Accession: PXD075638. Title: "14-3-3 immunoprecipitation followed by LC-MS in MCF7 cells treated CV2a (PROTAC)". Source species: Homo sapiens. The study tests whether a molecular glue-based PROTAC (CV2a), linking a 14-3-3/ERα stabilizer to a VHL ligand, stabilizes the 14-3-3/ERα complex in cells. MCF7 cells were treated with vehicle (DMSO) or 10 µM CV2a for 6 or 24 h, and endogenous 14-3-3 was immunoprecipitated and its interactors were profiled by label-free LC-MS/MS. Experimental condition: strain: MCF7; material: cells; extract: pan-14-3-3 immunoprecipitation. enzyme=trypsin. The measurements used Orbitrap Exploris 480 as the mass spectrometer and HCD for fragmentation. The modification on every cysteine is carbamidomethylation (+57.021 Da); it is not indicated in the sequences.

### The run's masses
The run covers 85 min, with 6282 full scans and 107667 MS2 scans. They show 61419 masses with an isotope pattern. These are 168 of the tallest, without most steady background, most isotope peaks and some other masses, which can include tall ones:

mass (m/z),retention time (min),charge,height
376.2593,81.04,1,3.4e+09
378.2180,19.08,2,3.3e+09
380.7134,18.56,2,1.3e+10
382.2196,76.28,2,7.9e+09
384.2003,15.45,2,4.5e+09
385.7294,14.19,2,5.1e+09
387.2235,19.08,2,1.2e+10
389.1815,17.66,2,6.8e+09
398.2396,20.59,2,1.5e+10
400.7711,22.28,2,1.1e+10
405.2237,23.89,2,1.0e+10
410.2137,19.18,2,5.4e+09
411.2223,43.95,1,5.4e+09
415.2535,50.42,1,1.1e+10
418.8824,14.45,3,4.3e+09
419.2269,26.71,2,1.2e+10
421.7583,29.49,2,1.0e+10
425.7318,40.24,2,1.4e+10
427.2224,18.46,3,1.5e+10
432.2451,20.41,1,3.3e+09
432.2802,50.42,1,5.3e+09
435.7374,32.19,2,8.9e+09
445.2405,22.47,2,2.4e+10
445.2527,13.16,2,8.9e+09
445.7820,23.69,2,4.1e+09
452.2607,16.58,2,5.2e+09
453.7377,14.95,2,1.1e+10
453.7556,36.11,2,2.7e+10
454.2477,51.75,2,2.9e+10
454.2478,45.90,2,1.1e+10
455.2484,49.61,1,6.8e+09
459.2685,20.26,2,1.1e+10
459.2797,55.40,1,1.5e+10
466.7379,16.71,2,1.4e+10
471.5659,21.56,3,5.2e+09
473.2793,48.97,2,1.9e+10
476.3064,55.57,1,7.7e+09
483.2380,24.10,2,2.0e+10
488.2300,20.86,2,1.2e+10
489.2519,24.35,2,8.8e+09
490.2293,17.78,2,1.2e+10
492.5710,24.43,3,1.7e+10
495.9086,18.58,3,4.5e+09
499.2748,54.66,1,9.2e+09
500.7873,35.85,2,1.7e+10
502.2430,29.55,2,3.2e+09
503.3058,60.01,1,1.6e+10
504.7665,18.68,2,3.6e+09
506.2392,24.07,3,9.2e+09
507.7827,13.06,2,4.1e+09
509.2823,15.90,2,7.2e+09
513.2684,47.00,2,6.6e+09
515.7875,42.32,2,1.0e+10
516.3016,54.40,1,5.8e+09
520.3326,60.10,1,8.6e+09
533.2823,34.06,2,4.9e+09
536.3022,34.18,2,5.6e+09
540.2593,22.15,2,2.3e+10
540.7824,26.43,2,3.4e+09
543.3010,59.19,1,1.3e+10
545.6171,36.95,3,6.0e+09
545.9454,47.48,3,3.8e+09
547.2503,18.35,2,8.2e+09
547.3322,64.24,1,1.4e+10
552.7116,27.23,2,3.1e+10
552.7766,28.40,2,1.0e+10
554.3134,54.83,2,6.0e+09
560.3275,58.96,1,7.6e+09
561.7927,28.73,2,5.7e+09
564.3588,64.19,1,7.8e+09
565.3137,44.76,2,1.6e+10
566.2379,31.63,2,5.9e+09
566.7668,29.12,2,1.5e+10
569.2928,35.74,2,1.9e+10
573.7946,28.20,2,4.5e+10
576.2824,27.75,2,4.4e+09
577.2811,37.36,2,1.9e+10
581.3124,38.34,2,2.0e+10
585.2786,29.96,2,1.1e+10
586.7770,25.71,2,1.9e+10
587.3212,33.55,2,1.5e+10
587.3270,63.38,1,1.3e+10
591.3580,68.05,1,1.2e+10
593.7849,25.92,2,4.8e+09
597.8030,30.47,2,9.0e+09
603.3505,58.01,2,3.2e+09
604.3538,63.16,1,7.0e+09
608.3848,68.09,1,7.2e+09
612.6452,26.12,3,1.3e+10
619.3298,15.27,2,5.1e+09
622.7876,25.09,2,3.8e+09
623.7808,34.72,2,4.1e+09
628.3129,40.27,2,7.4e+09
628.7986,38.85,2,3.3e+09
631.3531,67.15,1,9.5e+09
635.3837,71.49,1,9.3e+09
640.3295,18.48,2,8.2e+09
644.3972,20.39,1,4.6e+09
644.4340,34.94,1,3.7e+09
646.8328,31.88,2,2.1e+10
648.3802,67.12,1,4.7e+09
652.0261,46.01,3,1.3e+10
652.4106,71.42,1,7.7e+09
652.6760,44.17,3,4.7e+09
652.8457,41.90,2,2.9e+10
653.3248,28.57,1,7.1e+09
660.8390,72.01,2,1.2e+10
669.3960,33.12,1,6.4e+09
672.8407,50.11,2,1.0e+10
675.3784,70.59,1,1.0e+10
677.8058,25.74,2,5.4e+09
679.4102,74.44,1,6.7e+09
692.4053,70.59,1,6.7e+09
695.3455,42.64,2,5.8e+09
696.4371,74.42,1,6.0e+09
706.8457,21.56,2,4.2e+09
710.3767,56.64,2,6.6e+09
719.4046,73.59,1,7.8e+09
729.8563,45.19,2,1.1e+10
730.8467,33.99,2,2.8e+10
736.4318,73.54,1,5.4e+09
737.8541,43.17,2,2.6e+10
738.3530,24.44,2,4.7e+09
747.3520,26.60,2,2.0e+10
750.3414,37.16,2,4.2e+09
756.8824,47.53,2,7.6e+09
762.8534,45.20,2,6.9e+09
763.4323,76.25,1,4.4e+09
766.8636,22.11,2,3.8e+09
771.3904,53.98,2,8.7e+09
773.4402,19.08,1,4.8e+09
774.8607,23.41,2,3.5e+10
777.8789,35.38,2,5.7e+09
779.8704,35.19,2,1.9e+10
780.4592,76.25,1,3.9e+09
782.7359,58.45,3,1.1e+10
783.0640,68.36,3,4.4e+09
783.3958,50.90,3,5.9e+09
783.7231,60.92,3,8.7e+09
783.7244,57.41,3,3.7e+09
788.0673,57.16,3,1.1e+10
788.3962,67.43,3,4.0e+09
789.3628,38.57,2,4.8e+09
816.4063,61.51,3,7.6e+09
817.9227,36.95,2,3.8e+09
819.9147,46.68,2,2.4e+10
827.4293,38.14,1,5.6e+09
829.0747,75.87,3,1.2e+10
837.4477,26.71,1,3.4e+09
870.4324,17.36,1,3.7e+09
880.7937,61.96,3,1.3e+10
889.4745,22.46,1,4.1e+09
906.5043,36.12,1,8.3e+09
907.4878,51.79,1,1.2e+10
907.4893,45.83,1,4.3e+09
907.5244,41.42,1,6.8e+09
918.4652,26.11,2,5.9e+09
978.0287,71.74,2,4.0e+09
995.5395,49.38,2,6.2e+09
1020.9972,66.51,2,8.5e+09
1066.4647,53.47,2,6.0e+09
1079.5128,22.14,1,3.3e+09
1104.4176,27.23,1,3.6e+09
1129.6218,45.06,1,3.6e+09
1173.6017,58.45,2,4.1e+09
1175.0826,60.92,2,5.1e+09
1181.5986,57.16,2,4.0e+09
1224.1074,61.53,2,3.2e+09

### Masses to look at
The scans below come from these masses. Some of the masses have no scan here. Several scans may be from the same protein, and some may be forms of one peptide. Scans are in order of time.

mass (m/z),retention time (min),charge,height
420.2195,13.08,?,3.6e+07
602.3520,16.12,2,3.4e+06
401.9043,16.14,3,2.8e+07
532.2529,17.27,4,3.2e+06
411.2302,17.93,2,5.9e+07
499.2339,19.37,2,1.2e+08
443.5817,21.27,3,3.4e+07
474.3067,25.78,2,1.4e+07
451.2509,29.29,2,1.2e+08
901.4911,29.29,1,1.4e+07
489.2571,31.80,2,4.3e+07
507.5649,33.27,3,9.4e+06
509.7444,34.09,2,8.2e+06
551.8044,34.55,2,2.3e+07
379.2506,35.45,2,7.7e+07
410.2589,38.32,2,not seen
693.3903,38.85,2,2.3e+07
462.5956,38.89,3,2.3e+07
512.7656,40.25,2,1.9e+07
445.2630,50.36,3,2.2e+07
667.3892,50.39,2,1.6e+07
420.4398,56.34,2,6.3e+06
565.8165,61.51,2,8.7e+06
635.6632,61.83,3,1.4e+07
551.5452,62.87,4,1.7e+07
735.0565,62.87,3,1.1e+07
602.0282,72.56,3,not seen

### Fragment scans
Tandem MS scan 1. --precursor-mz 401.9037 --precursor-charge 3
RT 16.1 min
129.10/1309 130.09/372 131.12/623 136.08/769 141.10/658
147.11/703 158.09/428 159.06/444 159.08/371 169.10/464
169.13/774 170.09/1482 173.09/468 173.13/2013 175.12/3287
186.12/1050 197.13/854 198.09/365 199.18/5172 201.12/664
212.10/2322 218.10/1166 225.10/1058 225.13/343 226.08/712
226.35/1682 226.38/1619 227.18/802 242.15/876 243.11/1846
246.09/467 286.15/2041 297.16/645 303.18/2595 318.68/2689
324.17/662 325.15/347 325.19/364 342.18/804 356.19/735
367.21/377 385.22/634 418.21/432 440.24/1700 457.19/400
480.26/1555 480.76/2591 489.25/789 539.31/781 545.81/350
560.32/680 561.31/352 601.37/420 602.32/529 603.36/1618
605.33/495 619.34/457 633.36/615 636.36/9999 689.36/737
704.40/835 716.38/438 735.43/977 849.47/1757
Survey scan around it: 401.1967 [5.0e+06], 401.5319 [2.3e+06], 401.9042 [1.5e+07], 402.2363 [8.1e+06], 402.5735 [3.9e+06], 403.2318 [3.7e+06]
Fragment assignments: 158.09 = y1-NH3; 169.13 = internal VP-CO; 175.12 = y1; 197.13 = internal VP; 199.18 = a2; 227.18 = b2; 242.15 = internal IQ; 243.11 = internal QN; 286.15 = y2-NH3; 303.18 = y2; 318.68 = y5++; 342.18 = internal QNV; 356.19 = internal IQN; 440.24 = y3; 480.76 = y8-NH3++; 539.31 = y4; 545.81 = y9++; 619.34 = y5-NH3; 636.36 = y5; 735.43 = y6; 849.47 = y7
Best match: IIQNVPVHQR, 0.99
From: Protein furry homolog-like (FRYL, O94915)

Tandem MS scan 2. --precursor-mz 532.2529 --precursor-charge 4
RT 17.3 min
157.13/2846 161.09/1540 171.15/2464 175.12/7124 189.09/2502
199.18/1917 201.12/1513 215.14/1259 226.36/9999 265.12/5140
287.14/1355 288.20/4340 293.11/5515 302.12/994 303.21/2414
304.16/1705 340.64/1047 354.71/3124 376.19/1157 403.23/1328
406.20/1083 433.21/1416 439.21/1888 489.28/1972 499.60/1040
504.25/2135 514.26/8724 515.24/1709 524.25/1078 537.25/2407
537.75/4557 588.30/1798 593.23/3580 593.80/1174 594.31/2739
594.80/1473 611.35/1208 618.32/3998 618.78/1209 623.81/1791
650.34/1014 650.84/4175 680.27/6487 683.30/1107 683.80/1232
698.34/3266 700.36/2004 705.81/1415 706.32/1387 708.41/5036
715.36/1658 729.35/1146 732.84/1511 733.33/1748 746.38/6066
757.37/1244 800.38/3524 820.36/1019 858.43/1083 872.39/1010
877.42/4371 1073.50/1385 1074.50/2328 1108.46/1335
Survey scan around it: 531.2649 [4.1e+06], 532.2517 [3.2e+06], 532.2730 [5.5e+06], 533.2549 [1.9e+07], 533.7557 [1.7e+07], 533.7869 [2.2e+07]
Fragment assignments: 175.12 = y1; 287.14 = y2-NH3; 304.16 = y2; 354.71 = y6++; 588.30 = y11++; 611.35 = y5; 623.81 = y12++; 708.41 = y6
Best match: NQDTQHGVAN[+0.9840]GASHPPPLER, 0.75
From: Protein furry homolog-like (FRYL, O94915), if the peptide is right

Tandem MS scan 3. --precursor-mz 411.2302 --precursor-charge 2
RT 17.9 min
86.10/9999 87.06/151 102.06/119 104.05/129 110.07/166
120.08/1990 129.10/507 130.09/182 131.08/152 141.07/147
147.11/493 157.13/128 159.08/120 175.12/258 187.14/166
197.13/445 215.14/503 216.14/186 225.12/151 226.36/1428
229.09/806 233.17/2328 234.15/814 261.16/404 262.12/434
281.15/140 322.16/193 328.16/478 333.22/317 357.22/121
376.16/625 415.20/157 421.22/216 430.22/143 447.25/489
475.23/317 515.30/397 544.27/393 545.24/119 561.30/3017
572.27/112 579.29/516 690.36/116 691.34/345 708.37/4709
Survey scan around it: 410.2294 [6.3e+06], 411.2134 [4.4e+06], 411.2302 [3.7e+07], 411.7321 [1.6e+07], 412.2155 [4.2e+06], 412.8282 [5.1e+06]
Fragment assignments: 86.10 = imm. L/I; 87.06 = imm. N; 120.08 = imm. F; 129.10 = y1-H2O; 130.09 = y1-NH3; 147.11 = y1; 216.14 = y2-H2O; 229.09 = internal NN; 233.17 = a2; 234.15 = y2; 261.16 = b2; 262.12 = internal FN; 328.16 = internal NNV; 333.22 = y3; 376.16 = internal FNN; 415.20 = internal NNVS; 475.23 = internal FNNV; 544.27 = y5-NH3; 561.30 = y5; 690.36 = y6-H2O; 691.34 = y6-NH3; 708.37 = y6
Best match: IFNNVSK, 0.99
From: Protein furry homolog-like (FRYL, O94915)

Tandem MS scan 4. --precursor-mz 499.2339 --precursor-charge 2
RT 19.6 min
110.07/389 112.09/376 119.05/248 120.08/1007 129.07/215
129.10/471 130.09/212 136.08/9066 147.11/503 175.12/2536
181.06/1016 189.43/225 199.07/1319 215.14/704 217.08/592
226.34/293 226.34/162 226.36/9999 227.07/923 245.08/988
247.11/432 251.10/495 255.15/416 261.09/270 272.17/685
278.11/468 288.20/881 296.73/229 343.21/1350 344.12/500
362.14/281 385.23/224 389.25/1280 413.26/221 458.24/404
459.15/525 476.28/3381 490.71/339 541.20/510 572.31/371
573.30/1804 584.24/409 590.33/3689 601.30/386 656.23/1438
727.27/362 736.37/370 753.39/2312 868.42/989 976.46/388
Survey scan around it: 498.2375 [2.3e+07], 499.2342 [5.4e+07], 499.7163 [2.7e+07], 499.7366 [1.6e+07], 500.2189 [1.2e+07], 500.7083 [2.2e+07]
Fragment assignments: 112.09 = imm. R-NH3; 136.08 = imm. Y; 175.12 = y1; 215.14 = internal TL; 217.08 = a2; 227.07 = b2-H2O; 245.08 = b2; 278.11 = internal YN; 288.20 = y2; 389.25 = y3; 476.28 = y4; 572.31 = y5-H2O; 573.30 = y5-NH3; 590.33 = y5; 736.37 = y6-NH3; 753.39 = y6; 868.42 = y7
Best match: EDYNSTLR, 0.98

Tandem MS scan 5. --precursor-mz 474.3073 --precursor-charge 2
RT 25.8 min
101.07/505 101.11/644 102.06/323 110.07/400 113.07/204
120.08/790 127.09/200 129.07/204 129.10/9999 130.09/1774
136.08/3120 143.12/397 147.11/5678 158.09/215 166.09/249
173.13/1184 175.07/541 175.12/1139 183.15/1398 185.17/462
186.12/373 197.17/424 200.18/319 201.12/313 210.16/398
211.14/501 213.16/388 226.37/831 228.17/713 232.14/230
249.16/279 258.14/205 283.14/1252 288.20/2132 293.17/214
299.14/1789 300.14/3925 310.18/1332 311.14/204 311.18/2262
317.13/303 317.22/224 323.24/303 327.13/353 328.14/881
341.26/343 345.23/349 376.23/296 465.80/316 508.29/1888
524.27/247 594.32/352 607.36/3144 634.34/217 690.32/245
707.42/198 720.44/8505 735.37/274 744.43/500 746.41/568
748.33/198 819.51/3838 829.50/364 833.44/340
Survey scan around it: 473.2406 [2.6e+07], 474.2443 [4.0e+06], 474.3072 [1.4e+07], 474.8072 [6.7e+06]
Fragment assignments: 101.11 = a1; 136.08 = imm. Y; 158.09 = y1-NH3; 175.12 = y1; 200.18 = a2; 210.16 = b2-H2O; 211.14 = b2-NH3; 228.17 = b2; 232.14 = y2; 323.24 = b3-H2O; 341.26 = b3; 345.23 = y3; 376.23 = internal IVY; 465.80 = p-NH3++; 508.29 = y4; 607.36 = y5; 720.44 = y6; 819.51 = y7
Best match: KVIVYLGR, 0.99
From: Protein furry homolog-like (FRYL, O94915)

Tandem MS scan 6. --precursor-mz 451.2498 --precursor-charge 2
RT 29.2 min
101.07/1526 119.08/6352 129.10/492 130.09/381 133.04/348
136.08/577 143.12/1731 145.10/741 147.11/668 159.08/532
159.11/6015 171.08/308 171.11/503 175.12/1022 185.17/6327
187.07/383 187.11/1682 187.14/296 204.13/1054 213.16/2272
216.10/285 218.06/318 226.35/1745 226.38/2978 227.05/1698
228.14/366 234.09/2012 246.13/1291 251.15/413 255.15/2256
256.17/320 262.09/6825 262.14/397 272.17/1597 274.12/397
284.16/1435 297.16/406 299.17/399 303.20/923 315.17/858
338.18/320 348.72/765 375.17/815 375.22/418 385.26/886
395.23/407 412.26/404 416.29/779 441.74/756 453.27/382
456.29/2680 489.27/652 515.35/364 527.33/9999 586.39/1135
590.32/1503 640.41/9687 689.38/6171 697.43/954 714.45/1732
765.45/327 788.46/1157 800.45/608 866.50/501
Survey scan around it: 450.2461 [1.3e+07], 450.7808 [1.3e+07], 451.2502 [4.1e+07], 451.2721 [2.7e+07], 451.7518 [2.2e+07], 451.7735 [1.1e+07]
Fragment assignments: 133.04 = imm. C(cam); 175.12 = y1; 234.09 = a2; 255.15 = y2-NH3; 262.09 = b2; 272.17 = y2; 375.17 = b3; 385.26 = y3; 456.29 = y4; 527.33 = y5; 640.41 = y6; 800.45 = y7
Best match: TCIAAIPR, 0.99
From: Protein furry homolog-like (FRYL, O94915)
Further peaks fit a co-eluting peptide: SVQAVLVGK, charge 2, m/z 450.78; its peaks: 147.11 = y1; 187.11 = b2; 204.13 = y2; 303.20 = y3; 315.17 = b3; 416.29 = y4; 515.35 = y5; 586.39 = y6; 697.43 = b7; 714.45 = y7

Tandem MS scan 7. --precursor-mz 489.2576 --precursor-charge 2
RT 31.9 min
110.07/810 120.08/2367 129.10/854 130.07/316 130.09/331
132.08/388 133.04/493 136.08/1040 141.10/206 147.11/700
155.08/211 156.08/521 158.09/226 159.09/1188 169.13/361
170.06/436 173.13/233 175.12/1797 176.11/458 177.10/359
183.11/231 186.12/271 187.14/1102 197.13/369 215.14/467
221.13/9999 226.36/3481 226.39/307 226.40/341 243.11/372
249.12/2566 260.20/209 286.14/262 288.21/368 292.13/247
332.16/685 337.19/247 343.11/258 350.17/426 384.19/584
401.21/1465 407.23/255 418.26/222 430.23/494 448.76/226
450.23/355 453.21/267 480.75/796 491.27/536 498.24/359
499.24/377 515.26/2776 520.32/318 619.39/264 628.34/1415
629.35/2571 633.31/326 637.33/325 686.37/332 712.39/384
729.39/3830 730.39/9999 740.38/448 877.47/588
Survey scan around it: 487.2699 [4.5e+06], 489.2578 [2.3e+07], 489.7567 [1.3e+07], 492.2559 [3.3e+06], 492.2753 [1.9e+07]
Fragment assignments: 120.08 = imm. F; 158.09 = y1-NH3; 175.12 = y1; 187.14 = internal TI-CO; 197.13 = internal TI-H2O; 215.14 = internal TI; 221.13 = a2; 249.12 = b2; 332.16 = b3-H2O; 350.17 = b3; 384.19 = y3-NH3; 401.21 = y3; 515.26 = y4; 628.34 = y5; 729.39 = y6
Best match: TFTINPER, 0.99
From: Protein furry homolog-like (FRYL, O94915)

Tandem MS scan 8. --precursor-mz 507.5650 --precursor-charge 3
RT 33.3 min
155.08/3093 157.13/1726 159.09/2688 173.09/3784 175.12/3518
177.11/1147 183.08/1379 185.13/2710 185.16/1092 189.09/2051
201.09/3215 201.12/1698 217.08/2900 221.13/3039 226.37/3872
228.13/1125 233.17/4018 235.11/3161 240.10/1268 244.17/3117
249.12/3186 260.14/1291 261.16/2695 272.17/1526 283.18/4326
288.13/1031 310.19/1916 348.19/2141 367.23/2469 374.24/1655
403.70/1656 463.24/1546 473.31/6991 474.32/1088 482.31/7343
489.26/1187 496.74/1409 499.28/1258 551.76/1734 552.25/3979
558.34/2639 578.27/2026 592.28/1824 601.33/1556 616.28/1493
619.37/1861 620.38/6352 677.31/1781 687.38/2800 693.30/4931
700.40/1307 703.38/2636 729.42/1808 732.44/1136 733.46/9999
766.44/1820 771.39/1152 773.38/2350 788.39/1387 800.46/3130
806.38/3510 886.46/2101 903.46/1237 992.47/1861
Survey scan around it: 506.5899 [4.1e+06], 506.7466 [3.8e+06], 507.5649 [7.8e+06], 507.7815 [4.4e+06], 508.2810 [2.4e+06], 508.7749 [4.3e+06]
Fragment assignments: 159.09 = imm. W; 173.09 = a2; 175.12 = y1; 183.08 = b2-H2O; 201.09 = b2; 403.70 = y6++; 463.24 = y3; 496.74 = y7++; 551.76 = y8-H2O++; 552.25 = y8-NH3++; 578.27 = y4; 616.28 = y9-H2O++; 693.30 = y5; 806.38 = y6; 992.47 = y7
Best match: EAAEQWLDDCKR, 0.99
From: Protein furry homolog-like (FRYL, O94915)

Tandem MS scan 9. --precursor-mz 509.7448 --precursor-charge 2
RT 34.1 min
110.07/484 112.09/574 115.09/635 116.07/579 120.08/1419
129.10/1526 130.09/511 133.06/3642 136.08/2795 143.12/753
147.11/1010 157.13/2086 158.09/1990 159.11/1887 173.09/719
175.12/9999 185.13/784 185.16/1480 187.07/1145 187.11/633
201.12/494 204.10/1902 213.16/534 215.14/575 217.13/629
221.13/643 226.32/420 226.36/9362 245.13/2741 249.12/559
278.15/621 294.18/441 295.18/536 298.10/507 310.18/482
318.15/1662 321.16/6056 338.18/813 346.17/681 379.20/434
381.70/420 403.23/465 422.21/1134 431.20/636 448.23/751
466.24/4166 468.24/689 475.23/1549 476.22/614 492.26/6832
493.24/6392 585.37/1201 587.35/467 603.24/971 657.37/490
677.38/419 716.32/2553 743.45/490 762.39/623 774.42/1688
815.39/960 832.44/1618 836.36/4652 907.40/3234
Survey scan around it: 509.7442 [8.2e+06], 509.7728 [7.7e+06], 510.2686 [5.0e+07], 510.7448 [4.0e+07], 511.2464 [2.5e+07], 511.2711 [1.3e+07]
Fragment assignments: 110.07 = imm. H; 120.08 = imm. F; 133.06 = y1; 187.07 = y2-NH3; 204.10 = y2; 298.10 = b2; 603.24 = b5; 716.32 = b6; 815.39 = b7
Best match: CHFSALVAN, 0.65
From: Protein furry homolog-like (FRYL, O94915), if the peptide is right

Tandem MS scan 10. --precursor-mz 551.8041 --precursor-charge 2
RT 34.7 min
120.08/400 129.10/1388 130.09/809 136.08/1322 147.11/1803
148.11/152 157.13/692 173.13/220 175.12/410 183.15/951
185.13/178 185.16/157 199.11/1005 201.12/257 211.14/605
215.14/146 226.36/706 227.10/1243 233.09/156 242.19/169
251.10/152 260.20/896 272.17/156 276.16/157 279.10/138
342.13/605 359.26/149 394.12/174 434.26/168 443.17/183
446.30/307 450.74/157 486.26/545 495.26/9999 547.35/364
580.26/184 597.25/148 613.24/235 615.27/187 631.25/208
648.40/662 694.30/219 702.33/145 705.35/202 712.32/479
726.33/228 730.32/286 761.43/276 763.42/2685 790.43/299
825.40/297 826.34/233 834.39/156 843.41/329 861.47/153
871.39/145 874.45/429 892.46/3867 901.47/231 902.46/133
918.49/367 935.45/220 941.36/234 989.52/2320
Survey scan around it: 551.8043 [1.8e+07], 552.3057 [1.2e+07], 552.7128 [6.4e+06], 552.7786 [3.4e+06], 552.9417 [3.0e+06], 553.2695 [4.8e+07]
Fragment assignments: 129.10 = y1-H2O; 130.09 = y1-NH3; 147.11 = y1; 183.15 = a2; 199.11 = internal PE-CO; 211.14 = b2; 227.10 = internal PE; 242.19 = y2-H2O; 260.20 = y2; 342.13 = internal PED; 359.26 = y3; 443.17 = internal PEDT; 446.30 = y4; 486.26 = y9-H2O++; 495.26 = y9++; 547.35 = y5; 648.40 = y6; 726.33 = b7-H2O; 763.42 = y7; 825.40 = b8-H2O; 843.41 = b8; 874.45 = y8-H2O; 892.46 = y8; 989.52 = y9
Best match: LPEDTTSVLK, 0.99
From: Protein furry homolog-like (FRYL, O94915)

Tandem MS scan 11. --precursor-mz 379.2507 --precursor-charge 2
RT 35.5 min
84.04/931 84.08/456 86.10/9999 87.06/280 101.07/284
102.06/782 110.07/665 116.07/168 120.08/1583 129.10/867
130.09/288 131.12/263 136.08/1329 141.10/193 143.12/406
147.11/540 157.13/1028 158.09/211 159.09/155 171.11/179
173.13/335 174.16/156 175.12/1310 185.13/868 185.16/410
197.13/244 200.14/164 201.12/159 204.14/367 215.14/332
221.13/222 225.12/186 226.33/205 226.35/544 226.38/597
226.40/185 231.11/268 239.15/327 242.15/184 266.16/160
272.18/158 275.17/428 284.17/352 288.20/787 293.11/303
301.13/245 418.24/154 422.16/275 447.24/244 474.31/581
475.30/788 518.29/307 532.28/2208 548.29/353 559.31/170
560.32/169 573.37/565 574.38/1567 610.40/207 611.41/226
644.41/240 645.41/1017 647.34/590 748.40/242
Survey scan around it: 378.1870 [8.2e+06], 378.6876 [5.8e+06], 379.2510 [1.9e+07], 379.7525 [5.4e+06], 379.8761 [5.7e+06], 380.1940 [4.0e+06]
Fragment assignments: 86.10 = imm. L/I; 157.13 = a2; 158.09 = y1-NH3; 175.12 = y1; 185.13 = b2; 288.20 = y2; 474.31 = y4; 573.37 = y5; 644.41 = y6
Best match: LAVSVLR, 0.95
From: Protein furry homolog-like (FRYL, O94915)

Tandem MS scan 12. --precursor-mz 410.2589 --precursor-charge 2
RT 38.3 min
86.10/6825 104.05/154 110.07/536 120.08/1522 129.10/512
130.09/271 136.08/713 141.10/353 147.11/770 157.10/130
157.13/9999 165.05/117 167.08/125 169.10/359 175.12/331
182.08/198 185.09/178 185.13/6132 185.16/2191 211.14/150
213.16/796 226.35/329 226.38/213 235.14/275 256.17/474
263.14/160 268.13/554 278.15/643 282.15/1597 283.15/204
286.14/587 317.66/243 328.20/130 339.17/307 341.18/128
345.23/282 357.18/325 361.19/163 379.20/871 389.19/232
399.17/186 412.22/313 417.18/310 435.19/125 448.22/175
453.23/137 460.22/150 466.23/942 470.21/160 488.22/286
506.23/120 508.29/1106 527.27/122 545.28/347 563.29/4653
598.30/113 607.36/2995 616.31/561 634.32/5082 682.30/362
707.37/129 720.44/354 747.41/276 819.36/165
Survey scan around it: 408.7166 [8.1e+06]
Relative to scan 5, this peptide measures about 128.10 Da lighter. The peaks in common include scan 5's y1, y3, y4, y5 and y6. Moved by the same mass: scan 5's b3 to 213.16 (b2 here).
Fragment assignments: 86.10 = imm. L/I; 136.08 = imm. Y; 175.12 = y1; 185.16 = a2; 213.16 = b2; 328.20 = y3-NH3; 345.23 = y3; 508.29 = y4; 607.36 = y5; 720.44 = y6
Best match: VIVYLGR, 0.98
From: Protein furry homolog-like (FRYL, O94915)

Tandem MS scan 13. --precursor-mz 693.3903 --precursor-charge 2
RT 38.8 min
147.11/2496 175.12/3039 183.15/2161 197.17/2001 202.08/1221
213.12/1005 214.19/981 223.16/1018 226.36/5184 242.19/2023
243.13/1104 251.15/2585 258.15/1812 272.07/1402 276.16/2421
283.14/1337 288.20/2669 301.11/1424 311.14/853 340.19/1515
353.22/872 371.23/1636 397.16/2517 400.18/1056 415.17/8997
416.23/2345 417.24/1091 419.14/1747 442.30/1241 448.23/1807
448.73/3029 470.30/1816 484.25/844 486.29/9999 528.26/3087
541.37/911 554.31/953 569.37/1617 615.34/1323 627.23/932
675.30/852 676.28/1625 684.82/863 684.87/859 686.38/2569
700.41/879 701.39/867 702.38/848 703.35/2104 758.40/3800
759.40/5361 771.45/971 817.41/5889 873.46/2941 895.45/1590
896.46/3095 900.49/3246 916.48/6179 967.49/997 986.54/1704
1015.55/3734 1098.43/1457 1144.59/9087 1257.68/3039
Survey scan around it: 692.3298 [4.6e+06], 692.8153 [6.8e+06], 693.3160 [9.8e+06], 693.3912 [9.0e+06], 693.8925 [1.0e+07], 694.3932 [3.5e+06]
Fragment assignments: 147.11 = y1; 214.19 = a2; 242.19 = b2; 243.13 = internal IE; 258.15 = y2-H2O; 276.16 = y2; 340.19 = internal EPL; 353.22 = b3-H2O; 371.23 = b3; 442.30 = a4; 470.30 = b4; 486.29 = y4; 541.37 = a5; 569.37 = b5; 615.34 = y5; 686.38 = y6; 700.41 = b6; 771.45 = b7; 817.41 = y7; 900.49 = b8; 916.48 = y8; 1015.55 = y9; 1144.59 = y10; 1257.68 = y11
Best match: KIEVVMAEPLEK, 0.99
From: Protein furry homolog-like (FRYL, O94915)

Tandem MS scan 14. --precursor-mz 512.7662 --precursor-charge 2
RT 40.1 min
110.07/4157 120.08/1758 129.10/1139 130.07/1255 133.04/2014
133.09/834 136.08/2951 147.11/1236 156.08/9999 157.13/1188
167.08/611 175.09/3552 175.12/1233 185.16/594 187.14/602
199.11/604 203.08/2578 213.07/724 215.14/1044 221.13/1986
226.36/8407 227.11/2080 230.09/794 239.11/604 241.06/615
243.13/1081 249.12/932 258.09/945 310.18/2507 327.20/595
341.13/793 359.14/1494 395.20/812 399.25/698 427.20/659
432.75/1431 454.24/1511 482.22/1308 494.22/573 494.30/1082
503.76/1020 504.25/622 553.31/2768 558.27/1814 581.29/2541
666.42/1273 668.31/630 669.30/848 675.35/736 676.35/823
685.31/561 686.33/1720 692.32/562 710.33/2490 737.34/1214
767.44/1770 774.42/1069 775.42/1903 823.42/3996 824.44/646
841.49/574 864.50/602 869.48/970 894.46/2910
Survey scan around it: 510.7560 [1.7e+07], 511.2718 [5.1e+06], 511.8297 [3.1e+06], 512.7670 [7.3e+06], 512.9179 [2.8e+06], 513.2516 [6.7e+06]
Fragment assignments: 110.07 = imm. H; 133.04 = a1; 156.08 = y1; 227.11 = y2; 230.09 = a2; 258.09 = b2; 327.20 = internal LVN; 341.13 = b3-H2O; 359.14 = b3; 432.75 = y8++; 454.24 = y4; 503.76 = p-H2O++; 504.25 = p-NH3++; 553.31 = y5; 668.31 = b6-NH3; 767.44 = y7; 864.50 = y8
Best match: CPTLVNLAH, 0.99
From: Protein furry homolog-like (FRYL, O94915)

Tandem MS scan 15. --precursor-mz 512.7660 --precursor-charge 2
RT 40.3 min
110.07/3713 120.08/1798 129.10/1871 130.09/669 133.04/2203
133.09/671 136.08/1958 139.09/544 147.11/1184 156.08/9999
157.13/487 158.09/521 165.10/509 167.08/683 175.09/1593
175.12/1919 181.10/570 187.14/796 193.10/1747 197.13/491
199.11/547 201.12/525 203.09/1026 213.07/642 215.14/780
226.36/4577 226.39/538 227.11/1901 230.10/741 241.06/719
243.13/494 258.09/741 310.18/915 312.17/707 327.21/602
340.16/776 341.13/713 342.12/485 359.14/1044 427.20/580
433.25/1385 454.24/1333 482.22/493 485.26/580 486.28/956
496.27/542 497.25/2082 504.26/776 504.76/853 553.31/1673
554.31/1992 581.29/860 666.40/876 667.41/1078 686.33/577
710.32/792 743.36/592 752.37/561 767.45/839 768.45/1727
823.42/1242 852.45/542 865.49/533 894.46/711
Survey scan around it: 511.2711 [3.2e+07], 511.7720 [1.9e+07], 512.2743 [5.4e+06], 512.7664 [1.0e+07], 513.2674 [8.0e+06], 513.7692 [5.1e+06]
Same precursor as scan 14 and at about the same time. Recurring here: that scan's b2, b3, y1, y2, y4, y5 and y7.
Fragment assignments: 110.07 = imm. H; 133.04 = a1; 156.08 = y1; 227.11 = y2; 230.10 = a2; 258.09 = b2; 327.21 = internal LVN; 341.13 = b3-H2O; 359.14 = b3; 454.24 = y4; 504.26 = p-NH3++; 504.76 = p-NH3++ isotope; 553.31 = y5; 666.40 = y6; 767.45 = y7
Best match: CPTLVNLAH, 0.99
From: Protein furry homolog-like (FRYL, O94915)

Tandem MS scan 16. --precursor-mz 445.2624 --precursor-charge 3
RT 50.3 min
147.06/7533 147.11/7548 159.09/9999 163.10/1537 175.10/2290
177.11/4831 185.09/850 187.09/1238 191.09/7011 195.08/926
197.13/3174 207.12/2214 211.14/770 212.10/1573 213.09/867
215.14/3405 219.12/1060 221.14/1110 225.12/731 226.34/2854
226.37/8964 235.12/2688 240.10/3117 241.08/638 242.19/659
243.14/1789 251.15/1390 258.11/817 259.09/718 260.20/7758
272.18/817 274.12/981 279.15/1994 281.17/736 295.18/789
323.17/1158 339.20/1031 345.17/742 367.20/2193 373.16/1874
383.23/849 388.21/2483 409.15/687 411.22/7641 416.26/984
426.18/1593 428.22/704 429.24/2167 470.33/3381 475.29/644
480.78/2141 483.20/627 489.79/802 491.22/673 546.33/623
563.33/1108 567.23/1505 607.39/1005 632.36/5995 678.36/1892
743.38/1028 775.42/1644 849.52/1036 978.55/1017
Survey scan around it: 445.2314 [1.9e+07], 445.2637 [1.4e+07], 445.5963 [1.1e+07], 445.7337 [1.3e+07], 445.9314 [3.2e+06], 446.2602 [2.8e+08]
Fragment assignments: 147.11 = y1; 215.14 = a2; 225.12 = b2-H2O; 242.19 = y2-H2O; 243.14 = b2; 260.20 = y2; 416.26 = y7-H2O++; 470.33 = y4; 480.78 = y8-H2O++; 489.79 = y8++; 546.33 = y9++; 607.39 = y5; 849.52 = y7; 978.55 = y8
Best match: ELIEELHPIIK, 0.99
From: Protein furry homolog-like (FRYL, O94915)

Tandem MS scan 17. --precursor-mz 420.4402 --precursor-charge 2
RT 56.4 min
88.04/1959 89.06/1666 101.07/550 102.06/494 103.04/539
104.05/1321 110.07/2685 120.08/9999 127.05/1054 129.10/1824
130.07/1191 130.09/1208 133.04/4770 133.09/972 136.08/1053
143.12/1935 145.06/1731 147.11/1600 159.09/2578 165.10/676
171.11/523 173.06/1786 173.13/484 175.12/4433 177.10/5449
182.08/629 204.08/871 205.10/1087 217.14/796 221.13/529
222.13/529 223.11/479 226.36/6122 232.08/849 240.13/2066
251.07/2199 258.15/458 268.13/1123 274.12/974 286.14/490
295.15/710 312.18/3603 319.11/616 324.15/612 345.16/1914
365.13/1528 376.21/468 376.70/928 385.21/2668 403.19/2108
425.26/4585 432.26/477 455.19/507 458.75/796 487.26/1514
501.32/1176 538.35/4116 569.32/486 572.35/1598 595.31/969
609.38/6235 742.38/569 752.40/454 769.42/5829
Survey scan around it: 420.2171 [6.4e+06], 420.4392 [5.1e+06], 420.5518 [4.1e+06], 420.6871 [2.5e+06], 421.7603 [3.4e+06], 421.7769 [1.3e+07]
Fragment assignments: none made
Best match: no peptide assigned

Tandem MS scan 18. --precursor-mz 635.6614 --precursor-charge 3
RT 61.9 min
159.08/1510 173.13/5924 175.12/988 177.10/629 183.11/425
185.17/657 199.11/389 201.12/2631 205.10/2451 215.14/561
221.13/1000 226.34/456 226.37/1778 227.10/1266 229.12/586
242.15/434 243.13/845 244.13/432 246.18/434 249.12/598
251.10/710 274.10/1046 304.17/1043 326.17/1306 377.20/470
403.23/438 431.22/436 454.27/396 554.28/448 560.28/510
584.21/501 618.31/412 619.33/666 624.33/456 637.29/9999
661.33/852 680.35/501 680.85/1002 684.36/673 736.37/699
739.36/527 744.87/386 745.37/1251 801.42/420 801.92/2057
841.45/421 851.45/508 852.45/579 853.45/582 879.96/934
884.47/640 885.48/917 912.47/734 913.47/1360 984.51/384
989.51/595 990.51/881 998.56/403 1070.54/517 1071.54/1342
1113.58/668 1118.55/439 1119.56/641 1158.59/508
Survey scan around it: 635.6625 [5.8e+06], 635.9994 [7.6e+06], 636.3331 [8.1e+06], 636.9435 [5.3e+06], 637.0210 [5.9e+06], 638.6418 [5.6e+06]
Fragment assignments: 177.10 = a2; 205.10 = b2; 246.18 = y2; 304.17 = b3; 680.35 = y11++; 739.36 = y6; 744.87 = y12++; 801.42 = y13++; 852.45 = y7; 853.45 = y7 isotope; 989.51 = y8; 1118.55 = y9
Best match: FGVLELQEHLDTYNVK, 0.90
From: Protein furry homolog-like (FRYL, O94915)

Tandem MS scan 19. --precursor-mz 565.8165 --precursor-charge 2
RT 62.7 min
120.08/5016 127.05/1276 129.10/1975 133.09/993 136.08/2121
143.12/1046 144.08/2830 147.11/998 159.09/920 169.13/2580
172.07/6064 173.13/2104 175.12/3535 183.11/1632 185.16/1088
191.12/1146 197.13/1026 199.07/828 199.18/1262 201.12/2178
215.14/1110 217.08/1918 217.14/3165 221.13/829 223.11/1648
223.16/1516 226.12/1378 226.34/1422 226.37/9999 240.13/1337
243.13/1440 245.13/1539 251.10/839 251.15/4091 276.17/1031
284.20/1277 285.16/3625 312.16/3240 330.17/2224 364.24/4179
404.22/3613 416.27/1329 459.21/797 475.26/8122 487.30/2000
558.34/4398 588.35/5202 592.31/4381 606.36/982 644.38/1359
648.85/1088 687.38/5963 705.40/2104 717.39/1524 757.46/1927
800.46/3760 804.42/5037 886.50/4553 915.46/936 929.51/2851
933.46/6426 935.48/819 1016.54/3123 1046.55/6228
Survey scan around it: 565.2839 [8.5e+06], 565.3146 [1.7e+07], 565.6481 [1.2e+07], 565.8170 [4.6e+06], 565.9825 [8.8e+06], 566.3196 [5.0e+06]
Fragment assignments: 173.13 = a2; 175.12 = y1; 183.11 = b2-H2O; 201.12 = b2; 312.16 = b3-H2O; 330.17 = b3; 416.27 = y3; 459.21 = internal SELE; 487.30 = y4; 558.34 = y5; 687.38 = y6; 800.46 = y7; 929.51 = y8; 1016.54 = y9
Best match: LSELEAALQR selected as M+1, 0.90
From: Keratin, type II cytoskeletal 8 (KRT8, P05787) (or a close relative)

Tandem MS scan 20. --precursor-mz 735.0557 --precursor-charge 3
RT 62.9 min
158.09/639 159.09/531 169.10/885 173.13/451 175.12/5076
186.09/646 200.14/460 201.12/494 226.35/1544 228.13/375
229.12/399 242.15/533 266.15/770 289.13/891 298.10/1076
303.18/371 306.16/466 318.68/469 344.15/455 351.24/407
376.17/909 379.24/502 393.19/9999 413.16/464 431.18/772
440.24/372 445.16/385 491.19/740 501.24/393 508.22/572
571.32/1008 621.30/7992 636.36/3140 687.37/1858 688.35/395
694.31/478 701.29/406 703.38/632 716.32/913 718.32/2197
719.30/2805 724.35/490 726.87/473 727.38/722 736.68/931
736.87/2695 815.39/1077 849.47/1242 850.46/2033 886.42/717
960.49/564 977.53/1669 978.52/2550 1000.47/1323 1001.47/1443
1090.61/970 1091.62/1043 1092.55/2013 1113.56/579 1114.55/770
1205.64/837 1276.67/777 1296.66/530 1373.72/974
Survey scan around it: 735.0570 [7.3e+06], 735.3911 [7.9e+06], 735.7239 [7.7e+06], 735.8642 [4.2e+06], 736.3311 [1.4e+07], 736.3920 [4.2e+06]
Compared with scan 1, this peptide measures about 999.46 Da heavier. The peaks in common include that scan's y1, y2, y3, y5, y5++ and y7.
Fragment assignments: 158.09 = y1-NH3; 175.12 = y1; 298.10 = b2; 303.18 = y2; 318.68 = y5++; 440.24 = y3; 445.16 = b3; 636.36 = y5; 716.32 = b6; 815.39 = b7; 849.47 = y7; 886.42 = b8; 977.53 = y8; 1000.47 = b9; 1001.47 = b9 isotope; 1090.61 = y9; 1091.62 = y9 isotope; 1113.56 = b10; 1114.55 = b10 isotope
Best match: CHFSALVANIIQNVPVHQR, 0.99
From: Protein furry homolog-like (FRYL, O94915)

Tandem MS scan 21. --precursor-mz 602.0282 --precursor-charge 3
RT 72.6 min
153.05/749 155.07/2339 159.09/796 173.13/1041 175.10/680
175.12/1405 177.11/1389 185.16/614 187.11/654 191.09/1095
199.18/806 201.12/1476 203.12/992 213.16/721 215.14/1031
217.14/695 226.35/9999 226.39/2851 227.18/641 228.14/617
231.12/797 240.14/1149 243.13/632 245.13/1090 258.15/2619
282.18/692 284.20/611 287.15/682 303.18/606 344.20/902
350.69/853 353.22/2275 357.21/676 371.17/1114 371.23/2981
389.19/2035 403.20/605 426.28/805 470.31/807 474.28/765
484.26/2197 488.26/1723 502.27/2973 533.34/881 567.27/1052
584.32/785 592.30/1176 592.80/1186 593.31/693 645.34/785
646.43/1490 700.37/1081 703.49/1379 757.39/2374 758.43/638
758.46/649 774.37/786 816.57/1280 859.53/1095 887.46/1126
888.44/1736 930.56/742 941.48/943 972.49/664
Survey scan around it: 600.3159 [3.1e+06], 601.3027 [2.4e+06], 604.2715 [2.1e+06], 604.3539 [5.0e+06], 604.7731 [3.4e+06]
Fragment assignments: 175.12 = y1; 199.18 = a2; 227.18 = b2; 350.69 = y6++; 700.37 = y6; 703.49 = b6; 757.39 = y7; 816.57 = b7; 888.44 = y8
Best match: LLLHLLIVMGPNSNIR selected as M+1, 0.90
From: Protein furry homolog-like (FRYL, O94915)

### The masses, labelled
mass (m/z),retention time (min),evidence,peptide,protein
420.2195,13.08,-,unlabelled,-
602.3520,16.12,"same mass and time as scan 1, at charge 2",IIQNVPVHQR,FRYL
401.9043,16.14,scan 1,IIQNVPVHQR,FRYL
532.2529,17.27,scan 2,NQDTQHGVAN[+0.9840]GASHPPPLER (uncertain),"FRYL, if the peptide is right"
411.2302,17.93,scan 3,IFNNVSK,FRYL
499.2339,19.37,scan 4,EDYNSTLR,-
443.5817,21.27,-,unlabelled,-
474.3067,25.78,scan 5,KVIVYLGR,FRYL
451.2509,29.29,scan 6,TCIAAIPR,FRYL
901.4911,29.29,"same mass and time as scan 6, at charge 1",TCIAAIPR,FRYL
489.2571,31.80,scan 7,TFTINPER,FRYL
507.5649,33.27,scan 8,EAAEQWLDDCKR,FRYL
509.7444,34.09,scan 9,CHFSALVAN (uncertain),"FRYL, if the peptide is right"
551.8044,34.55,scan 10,LPEDTTSVLK,FRYL
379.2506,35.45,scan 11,LAVSVLR,FRYL
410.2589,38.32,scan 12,VIVYLGR,FRYL
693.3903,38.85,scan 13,KIEVVMAEPLEK,FRYL
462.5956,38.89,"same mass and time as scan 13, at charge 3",KIEVVMAEPLEK,FRYL
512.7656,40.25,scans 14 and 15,CPTLVNLAH,FRYL
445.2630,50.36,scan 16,ELIEELHPIIK,FRYL
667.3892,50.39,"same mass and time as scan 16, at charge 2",ELIEELHPIIK,FRYL
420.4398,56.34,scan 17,unlabelled,-
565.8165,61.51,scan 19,LSELEAALQR selected as M+1,KRT8 (or a close relative)
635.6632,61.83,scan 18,FGVLELQEHLDTYNVK,FRYL
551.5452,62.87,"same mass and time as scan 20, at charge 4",CHFSALVANIIQNVPVHQR,FRYL
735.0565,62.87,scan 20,CHFSALVANIIQNVPVHQR,FRYL
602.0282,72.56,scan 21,LLLHLLIVMGPNSNIR selected as M+1,FRYL

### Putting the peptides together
- Scans 1, 3, 5, 6, 7, 8, 10, 11, 12, 13, 14, 15, 16, 18, 20 and 21: 15 peptides of Protein furry homolog-like (FRYL, O94915). These scans cover residues 31-42, 439-446, 559-566, 705-711, 950-960, 1042-1060, 1425-1432, 1645-1660, 2138-2146, 2280-2286, 2561-2570, 2777-2792 and 2794-2805 of its 3013 residues. Scans 2 and 9 may belong here too.